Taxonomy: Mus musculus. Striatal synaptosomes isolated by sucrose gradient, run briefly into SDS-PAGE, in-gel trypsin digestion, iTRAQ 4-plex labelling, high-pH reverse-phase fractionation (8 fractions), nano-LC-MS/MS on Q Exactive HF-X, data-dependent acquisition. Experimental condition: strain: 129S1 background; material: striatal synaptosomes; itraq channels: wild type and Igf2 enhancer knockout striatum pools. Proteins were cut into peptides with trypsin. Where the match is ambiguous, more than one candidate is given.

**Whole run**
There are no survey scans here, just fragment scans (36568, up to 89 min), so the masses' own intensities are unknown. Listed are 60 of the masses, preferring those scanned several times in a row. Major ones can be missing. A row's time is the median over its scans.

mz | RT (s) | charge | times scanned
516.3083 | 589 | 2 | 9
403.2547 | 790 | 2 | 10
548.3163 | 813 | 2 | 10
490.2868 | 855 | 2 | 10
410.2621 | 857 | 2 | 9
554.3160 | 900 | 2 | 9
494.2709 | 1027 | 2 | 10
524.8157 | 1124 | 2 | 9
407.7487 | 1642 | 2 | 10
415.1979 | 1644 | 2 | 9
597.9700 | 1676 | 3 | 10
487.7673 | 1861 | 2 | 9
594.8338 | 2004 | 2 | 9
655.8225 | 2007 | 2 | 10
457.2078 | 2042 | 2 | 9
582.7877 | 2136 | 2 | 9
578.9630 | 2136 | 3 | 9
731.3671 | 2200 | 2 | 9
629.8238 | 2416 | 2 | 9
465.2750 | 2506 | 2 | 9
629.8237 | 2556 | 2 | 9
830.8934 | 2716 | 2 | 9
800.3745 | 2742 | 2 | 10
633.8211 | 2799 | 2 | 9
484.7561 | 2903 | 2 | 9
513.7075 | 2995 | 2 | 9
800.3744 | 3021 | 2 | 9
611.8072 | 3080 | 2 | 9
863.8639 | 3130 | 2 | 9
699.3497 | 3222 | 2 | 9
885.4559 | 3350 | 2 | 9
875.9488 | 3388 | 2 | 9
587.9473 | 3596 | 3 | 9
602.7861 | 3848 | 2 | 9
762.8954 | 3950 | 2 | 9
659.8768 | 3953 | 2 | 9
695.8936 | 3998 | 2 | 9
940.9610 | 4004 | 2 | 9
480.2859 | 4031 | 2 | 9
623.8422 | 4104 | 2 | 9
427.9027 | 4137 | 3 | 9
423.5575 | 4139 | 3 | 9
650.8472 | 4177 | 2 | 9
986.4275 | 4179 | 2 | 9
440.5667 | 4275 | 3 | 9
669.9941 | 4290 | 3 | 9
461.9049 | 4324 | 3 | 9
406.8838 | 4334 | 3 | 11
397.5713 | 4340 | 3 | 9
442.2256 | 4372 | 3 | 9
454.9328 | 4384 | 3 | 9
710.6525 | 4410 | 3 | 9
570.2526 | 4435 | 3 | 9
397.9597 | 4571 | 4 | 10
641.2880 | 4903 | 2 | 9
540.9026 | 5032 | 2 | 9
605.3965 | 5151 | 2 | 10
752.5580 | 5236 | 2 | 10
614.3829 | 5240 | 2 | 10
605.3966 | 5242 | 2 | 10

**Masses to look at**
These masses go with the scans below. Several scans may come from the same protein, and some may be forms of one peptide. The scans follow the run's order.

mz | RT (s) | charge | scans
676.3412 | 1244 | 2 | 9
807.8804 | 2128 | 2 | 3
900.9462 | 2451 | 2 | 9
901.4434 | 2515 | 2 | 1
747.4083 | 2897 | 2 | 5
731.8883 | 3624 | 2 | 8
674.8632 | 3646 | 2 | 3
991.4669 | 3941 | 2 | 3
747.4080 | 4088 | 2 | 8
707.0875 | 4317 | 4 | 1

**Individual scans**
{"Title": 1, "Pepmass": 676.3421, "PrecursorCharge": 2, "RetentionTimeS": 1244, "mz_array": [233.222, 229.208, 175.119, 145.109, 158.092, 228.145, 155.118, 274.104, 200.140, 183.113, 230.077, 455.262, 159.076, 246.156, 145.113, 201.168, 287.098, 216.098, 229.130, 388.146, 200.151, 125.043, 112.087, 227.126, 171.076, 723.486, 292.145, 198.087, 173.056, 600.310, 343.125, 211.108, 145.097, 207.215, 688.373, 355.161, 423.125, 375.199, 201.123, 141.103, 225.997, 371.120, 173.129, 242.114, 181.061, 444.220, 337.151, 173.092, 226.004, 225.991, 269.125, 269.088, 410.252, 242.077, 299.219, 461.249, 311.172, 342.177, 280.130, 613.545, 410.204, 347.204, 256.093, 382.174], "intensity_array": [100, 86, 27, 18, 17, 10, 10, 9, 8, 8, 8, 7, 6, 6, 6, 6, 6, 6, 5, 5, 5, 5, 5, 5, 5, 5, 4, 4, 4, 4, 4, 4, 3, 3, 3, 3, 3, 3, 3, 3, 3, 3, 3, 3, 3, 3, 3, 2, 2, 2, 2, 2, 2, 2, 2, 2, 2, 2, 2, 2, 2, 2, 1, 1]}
Match: (+144.10)-M(+15.99)VTGDNINTAR
Confidence: probable, 90%
Lower-ranked matches: none in contention
Interpreted peaks:
175.12: y1
145.11: intact tag
158.09: y1-NH3
228.15: y2-H2O
246.16: y2
229.13: y2-NH3
112.09: imm R-NH3
292.15: b1
600.31: b5-CH4SO
688.37: y6
444.22: y4-NH3
461.25: y4
347.20: y3

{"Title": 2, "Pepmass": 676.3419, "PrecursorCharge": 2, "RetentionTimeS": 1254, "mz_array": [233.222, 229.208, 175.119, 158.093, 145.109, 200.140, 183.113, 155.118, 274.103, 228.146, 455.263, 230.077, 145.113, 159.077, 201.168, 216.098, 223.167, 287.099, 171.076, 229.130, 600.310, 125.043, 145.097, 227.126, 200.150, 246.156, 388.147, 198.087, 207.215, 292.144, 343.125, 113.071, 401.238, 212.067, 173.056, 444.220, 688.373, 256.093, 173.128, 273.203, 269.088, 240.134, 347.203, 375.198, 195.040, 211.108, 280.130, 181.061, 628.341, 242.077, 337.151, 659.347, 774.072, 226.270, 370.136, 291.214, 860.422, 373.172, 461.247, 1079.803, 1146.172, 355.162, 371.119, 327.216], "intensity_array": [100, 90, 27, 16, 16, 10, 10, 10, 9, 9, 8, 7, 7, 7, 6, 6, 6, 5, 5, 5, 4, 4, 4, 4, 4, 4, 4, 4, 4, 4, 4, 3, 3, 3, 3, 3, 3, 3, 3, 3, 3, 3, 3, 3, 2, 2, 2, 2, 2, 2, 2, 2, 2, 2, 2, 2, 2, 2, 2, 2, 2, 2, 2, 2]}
Same precursor as scan 1 and at about the same time. Shared peaks include that scan's b1, y1, y2, y3, y4 and y6.
Match: (+144.10)-M(+15.99)VTGDNINTAR
Confidence: probable, 90%
Lower-ranked matches: none in contention
Interpreted peaks:
175.12: y1
158.09: y1-NH3
145.11: intact tag
228.15: y2-H2O
229.13: y2-NH3
600.31: b5-CH4SO
246.16: y2
292.14: b1
444.22: y4-NH3
688.37: y6
347.20: y3
860.42: y8
461.25: y4
327.22: b2-CH4SO

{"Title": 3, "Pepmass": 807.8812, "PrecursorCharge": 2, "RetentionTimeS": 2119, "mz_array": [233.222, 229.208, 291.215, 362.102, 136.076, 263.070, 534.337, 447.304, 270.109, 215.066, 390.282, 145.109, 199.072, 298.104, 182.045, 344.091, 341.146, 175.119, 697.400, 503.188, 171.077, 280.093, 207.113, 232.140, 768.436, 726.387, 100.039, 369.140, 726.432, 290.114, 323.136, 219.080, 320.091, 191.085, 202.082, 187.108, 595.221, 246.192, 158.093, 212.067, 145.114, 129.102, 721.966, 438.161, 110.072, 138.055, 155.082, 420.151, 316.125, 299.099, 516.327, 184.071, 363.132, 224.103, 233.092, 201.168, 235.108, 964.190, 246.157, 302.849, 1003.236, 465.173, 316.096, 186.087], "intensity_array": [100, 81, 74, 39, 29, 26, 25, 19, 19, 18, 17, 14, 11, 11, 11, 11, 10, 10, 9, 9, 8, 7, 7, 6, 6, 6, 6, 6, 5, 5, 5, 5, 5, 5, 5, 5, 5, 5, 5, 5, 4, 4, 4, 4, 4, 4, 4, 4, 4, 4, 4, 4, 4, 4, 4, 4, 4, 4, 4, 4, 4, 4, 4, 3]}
Match: (+42.01)-GDM(+15.99)ANNSVAYSGVK(+144.10)
Confidence: confident, 99%
Lower-ranked matches: none in contention
Interpreted peaks:
291.22: y1
362.10: b3
136.08: imm Y
534.34: y4
447.30: y3
215.07: b2
390.28: y2
145.11: intact tag
298.10: b3-CH4SO
344.09: b3-H2O
697.40: y5
768.44: y6
100.04: b1
369.14: b4-CH4SO
316.13: int(NNS)
516.33: y4-H2O

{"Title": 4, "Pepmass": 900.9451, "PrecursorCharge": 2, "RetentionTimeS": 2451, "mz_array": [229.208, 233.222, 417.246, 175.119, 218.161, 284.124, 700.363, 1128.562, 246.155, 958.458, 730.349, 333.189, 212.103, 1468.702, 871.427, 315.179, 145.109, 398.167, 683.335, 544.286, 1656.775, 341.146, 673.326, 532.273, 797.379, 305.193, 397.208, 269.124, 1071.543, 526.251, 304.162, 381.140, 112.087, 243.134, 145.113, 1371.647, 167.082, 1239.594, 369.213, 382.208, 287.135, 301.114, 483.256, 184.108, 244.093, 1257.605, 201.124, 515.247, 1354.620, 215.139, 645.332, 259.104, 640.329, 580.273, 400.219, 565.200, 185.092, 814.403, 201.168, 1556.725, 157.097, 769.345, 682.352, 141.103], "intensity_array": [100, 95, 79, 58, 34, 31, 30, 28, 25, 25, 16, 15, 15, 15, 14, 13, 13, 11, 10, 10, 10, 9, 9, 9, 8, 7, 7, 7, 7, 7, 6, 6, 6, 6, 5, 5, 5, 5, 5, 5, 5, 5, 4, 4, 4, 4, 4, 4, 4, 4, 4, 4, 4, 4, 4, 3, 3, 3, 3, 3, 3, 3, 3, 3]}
Match: (+144.10)-TSPNEGLSGNPADLER
Confidence: confident, 99%
Lower-ranked matches: none in contention
Interpreted peaks:
417.25: y3
175.12: y1
218.16: a1
284.12: int(PAD)
700.36: y6
1128.56: y11
246.16: b1
958.46: y9
730.35: b6
333.19: b2
212.10: int(PN)
1468.70: y14
871.43: y8
315.18: b2-H2O
145.11: intact tag
398.17: int(PNEG)
683.34: y6-NH3
544.29: b4
341.15: int(PNE)
673.33: b5
532.27: y4
797.38: y7-NH3
305.19: a2
397.21: int(PADL)
269.12: int(GNP)
1071.54: y10
526.25: int(PADLE)
304.16: y2
112.09: imm R-NH3
243.13: int(LE)
1371.65: y13
167.08: int(SP-H2O)
1239.59: y12-H2O
287.14: y2-NH3
301.11: int(NEG)
184.11: int(PN-CO)
244.09: int(NE)
1257.61: y12
201.12: int(LS)
515.25: y4-NH3
1354.62: y13-NH3
215.14: int(LE-CO)
645.33: a5
259.10: int(SGN)
400.22: y3-NH3
185.09: int(SP)
814.40: y7
157.10: int(SP-CO)
682.35: y6-H2O

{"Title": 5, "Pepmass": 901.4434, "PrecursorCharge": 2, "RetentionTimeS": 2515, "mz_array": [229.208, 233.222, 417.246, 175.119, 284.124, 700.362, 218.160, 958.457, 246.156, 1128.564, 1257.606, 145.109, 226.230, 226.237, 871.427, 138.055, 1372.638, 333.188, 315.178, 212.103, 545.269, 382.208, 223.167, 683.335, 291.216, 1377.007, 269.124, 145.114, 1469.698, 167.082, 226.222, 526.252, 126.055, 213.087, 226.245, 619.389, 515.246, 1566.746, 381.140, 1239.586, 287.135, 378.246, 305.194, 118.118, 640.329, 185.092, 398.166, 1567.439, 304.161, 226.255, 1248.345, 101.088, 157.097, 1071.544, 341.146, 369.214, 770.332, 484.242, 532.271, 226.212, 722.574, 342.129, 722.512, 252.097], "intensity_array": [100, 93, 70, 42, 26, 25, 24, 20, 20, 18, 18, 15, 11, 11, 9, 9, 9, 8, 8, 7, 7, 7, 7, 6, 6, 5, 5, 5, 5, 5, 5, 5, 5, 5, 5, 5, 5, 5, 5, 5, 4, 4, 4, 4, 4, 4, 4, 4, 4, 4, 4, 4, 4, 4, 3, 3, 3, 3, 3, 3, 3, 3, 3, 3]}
Against scan 4, this peptide measures about 1.00 Da heavier. The peaks in common include that scan's y3, y4, y6, y8, y9, y10, y11 and y12. Moved by the same mass: that scan's b4 to 545.27, y13 to 1372.64, y14 to 1469.70.
Match: (+144.10)-TSPN(+0.98)EGLSGNPADLER
Confidence: confident, 99%
Lower-ranked matches: none in contention
Interpreted peaks:
417.25: y3
175.12: y1
284.12: int(PAD)
700.36: y6
218.16: a1
958.46: y9
246.16: b1
1128.56: y11
1257.61: y12
145.11: intact tag
871.43: y8
1372.64: y13
333.19: b2
315.18: b2-H2O
212.10: int(NP)
545.27: b4
683.34: y6-NH3
269.12: int(GNP)
1469.70: y14
167.08: int(SP-H2O)
526.25: int(PADLE)
213.09: int(PN(+0.98))
515.25: y4-NH3
1239.59: y12-H2O
287.14: y2-NH3
305.19: a2
185.09: int(SP)
398.17: int(NPAD)
304.16: y2
157.10: int(SP-CO)
1071.54: y10
532.27: y4
342.13: int(PN(+0.98)E)

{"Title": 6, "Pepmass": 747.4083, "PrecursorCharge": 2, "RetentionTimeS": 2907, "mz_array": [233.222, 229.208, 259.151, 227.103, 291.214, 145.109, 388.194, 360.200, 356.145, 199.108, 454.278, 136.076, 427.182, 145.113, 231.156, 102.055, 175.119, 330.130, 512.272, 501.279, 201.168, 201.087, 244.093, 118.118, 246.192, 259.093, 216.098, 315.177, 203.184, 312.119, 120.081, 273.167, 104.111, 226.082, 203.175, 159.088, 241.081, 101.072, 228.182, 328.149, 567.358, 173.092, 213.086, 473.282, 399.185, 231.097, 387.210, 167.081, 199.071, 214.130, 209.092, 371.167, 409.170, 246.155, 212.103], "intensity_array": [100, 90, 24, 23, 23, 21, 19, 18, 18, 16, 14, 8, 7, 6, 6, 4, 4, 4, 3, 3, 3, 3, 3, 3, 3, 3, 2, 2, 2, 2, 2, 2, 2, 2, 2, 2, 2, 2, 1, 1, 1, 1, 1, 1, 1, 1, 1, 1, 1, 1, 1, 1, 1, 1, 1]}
Match: (+144.10)-NEIPEEALYK(+144.10)
Confidence: probable, 95%
Lower-ranked matches: none in contention
Interpreted peaks:
259.15: b1
291.21: y1
145.11: intact tag
388.19: b2
360.20: a2
356.15: int(PEE)
454.28: y2
136.08: imm Y
427.18: int(PEEA)
231.16: a1
102.06: imm E
330.13: int(EEA)
501.28: b3
312.12: int(EEA-H2O)
567.36: y3
473.28: a3
371.17: b2-NH3

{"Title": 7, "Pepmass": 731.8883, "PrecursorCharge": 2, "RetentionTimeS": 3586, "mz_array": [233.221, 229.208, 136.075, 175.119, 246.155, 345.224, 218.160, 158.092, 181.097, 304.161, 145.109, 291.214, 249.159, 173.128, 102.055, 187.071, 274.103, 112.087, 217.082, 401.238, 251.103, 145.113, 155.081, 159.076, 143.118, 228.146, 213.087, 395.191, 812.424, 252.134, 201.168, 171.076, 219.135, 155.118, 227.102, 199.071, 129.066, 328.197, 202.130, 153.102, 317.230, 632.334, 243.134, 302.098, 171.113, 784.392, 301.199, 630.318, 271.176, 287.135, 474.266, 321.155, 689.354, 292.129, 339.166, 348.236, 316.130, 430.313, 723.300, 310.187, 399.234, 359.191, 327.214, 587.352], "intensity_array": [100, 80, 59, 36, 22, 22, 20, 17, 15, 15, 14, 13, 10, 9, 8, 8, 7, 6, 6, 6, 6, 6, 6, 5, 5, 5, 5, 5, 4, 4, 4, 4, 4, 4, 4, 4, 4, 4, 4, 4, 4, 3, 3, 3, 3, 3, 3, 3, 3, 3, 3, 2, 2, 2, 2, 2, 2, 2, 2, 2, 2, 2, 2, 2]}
Match: (+144.10)-TVIEPM(+15.99)ASEGLR
Confidence: confident, 98%
Lower-ranked matches: none in contention
Interpreted peaks:
175.12: y1
246.16: b1
345.22: b2
218.16: a1
158.09: y1-NH3
145.11: intact tag
102.06: imm E
274.10: int(SEG)
112.09: imm R-NH3
812.42: y8-CH4SO
328.20: y3-NH3
317.23: a2
632.33: y6
271.18: y2-NH3
474.27: y4
316.13: int(PM(+15.99)A)
430.31: a3
327.21: b2-H2O
587.35: b4

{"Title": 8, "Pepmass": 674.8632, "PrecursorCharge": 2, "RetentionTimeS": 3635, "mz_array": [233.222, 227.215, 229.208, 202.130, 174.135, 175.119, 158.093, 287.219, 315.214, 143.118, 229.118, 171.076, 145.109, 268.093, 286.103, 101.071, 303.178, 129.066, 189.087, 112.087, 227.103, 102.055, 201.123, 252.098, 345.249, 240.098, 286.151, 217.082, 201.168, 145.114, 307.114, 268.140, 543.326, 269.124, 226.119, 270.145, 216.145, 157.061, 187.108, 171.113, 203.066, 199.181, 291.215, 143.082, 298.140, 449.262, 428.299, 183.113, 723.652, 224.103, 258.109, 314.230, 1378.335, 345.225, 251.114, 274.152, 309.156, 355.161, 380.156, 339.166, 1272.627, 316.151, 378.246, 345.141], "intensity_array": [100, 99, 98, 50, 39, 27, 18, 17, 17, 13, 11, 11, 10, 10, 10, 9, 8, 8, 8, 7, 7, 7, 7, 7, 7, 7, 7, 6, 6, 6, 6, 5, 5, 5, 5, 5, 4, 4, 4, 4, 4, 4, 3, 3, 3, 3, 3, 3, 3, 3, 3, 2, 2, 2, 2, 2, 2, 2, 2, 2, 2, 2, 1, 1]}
Match: (+144.10)-GIIDSTVSEQR
Confidence: confident, 99%
Lower-ranked matches: none in contention
Interpreted peaks:
202.13: b1
174.14: a1
175.12: y1
158.09: y1-NH3
287.22: a2
315.21: b2
145.11: intact tag
101.07: imm Q
303.18: y2
112.09: imm R-NH3
102.06: imm E
286.15: y2-NH3
543.33: b4
298.14: int(IDS-H2O)
428.30: b3
316.15: int(IDS)
345.14: int(SEQ)

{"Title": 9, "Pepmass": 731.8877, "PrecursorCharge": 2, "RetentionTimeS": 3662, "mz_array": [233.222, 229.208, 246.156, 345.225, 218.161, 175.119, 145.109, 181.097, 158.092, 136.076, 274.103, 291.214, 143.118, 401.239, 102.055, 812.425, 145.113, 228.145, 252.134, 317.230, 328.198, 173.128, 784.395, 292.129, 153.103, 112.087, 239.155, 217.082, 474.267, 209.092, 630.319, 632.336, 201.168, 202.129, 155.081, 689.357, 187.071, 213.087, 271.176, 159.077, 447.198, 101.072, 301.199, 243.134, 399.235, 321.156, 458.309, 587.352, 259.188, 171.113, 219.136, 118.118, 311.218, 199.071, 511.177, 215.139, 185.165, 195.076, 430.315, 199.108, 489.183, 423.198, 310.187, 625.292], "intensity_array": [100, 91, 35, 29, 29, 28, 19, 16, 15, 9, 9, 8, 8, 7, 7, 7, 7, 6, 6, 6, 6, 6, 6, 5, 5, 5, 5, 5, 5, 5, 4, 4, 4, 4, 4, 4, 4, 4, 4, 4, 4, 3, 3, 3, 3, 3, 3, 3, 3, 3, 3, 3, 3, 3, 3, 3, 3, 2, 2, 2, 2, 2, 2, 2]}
Same precursor as scan 7. Recurring here: scan 7's b1, b2, b4, y1, y4 and y6.
Match: (+144.10)-TVIEPM(+15.99)ASEGLR
Confidence: confident, 98%
Lower-ranked matches: none in contention
Interpreted peaks:
246.16: b1
345.23: b2
218.16: a1
175.12: y1
145.11: intact tag
158.09: y1-NH3
274.10: int(SEG)
102.06: imm E
812.43: y8-CH4SO
317.23: a2
328.20: y3-NH3
112.09: imm R-NH3
474.27: y4
632.34: y6
271.18: y2-NH3
458.31: b3
587.35: b4
430.32: a3

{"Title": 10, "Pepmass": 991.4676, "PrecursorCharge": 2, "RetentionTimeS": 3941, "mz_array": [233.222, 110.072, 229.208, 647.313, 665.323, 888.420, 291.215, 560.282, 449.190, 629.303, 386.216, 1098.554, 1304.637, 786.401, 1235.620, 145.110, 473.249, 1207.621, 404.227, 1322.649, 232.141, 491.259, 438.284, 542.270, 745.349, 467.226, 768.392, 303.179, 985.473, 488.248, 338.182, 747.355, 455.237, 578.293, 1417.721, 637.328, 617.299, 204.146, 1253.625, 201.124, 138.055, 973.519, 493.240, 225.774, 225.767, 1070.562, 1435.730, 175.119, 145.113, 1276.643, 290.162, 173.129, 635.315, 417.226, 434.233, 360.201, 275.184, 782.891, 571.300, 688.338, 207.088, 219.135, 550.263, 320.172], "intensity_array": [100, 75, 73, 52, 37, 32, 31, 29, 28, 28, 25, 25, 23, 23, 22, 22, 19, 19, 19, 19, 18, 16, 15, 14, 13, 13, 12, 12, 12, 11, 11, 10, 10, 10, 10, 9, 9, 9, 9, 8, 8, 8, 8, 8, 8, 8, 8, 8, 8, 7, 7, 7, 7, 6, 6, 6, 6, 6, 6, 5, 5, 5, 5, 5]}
Match: (+144.10)-SATSSSPGS(+79.97)PIHSLETSL
Confidence: confident, 98%
Lower-ranked matches: none in contention
Interpreted peaks:
110.07: imm H
647.31: b6-H2O
665.32: b6
888.42: b9-H3PO4
560.28: b5-H2O
386.22: b3-H2O
1098.55: b11-H3PO4
786.40: y7
1235.62: b12-H3PO4
145.11: intact tag
473.25: b4-H2O
404.23: b3
1322.65: b13-H3PO4
232.14: b1
491.26: b4
467.23: int(HSLE)
768.39: y7-H2O
303.18: b2
985.47: b10-H3PO4
338.18: int(IHS)
578.29: b5
637.33: a6
204.15: a1
201.12: y2-H2O
1435.73: b14-H3PO4
275.18: a2
782.89: b15-H3PO4 2+
219.14: y2
320.17: int(IHS-H2O)

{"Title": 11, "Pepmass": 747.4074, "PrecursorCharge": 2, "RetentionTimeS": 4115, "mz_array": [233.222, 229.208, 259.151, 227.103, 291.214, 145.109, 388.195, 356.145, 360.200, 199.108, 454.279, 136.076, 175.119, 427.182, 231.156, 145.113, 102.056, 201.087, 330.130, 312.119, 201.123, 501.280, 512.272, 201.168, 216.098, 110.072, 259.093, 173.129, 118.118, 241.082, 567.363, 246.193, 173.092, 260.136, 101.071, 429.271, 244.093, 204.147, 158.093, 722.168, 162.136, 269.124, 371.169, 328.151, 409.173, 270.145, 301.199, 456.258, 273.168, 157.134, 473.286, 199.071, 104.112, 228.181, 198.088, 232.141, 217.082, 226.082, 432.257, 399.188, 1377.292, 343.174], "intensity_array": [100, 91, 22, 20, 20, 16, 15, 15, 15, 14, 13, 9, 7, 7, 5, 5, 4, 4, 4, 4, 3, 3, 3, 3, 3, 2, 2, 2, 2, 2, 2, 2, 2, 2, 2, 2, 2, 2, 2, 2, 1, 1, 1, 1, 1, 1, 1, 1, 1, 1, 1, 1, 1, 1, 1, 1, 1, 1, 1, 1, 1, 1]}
The same precursor as scan 6, but 20 min later. Shared peaks include scan 6's b1, b2, b3, y1, y2 and y3.
Match: (+144.10)-NEIPEEALYK(+144.10)
Confidence: confident, 99%
Lower-ranked matches: none in contention
Interpreted peaks:
259.15: b1
291.21: y1
145.11: intact tag
388.20: b2
356.15: int(PEE)
360.20: a2
454.28: y2
136.08: imm Y
427.18: int(PEEA)
231.16: a1
102.06: imm E
330.13: int(EEA)
312.12: int(EEA-H2O)
501.28: b3
567.36: y3
371.17: b2-NH3
473.29: a3

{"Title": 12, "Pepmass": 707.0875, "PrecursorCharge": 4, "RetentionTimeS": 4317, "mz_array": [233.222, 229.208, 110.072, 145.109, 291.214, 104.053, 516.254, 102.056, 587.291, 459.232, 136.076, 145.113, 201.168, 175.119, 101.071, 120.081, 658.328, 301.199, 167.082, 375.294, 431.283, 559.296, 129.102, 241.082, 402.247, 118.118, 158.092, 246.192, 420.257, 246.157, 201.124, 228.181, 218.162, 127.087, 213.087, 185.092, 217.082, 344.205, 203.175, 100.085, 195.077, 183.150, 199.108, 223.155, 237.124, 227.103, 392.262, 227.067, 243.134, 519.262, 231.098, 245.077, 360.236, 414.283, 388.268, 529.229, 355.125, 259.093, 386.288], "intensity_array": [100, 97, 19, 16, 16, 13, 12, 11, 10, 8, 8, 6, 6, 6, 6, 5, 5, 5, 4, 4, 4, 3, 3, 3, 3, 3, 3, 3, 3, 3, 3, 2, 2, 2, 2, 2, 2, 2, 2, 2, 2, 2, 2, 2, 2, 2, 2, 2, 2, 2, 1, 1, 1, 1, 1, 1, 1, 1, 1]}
Match: (+144.10)-AQDGAAMEMQPLK(+144.10)SEEGGDGDEK(+144.10)
Confidence: probable, 90%
Lower-ranked matches: none in contention
Interpreted peaks:
145.11: intact tag
291.21: y1
104.05: imm M
516.25: b4
102.06: imm E
587.29: b5
459.23: b3
101.07: imm Q
658.33: b6
559.30: a5
402.25: y2-H2O
420.26: y2
344.21: b2

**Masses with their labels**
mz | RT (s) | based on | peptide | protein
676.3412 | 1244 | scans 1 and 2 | (+144.10)-M(+15.99)VTGDNINTAR | Atp2b1 (or a close relative)
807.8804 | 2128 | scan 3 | (+42.01)-GDM(+15.99)ANNSVAYSGVK(+144.10) | Atp2b1
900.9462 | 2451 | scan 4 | (+144.10)-TSPNEGLSGNPADLER | Atp2b1
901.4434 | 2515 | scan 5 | (+144.10)-TSPN(+0.98)EGLSGNPADLER | Atp2b1
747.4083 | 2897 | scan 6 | (+144.10)-NEIPEEALYK(+144.10) | Atp2b1
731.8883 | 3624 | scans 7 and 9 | (+144.10)-TVIEPM(+15.99)ASEGLR | Atp2b1
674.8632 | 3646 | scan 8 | (+144.10)-GIIDSTVSEQR | Atp2b1
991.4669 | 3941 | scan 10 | (+144.10)-SATSSSPGS(+79.97)PIHSLETSL | Atp2b1 (or a close relative)
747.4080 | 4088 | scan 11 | (+144.10)-NEIPEEALYK(+144.10) | Atp2b1
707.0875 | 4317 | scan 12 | (+144.10)-AQDGAAMEMQPLK(+144.10)SEEGGDGDEK(+144.10) | Atp2b1

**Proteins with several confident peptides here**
- Scans 1, 2, 3, 4, 5, 6, 7, 8, 9, 10, 11 and 12: 8 peptides of Plasma membrane calcium-transporting ATPase 1 (Atp2b1, G5E829). These scans cover residues 2-15, 65-80, 325-347, 565-574, 635-646, 706-716, 779-789 and 1203-1220 of its 1220 residues. 2 of the peptides could also come from a close relative.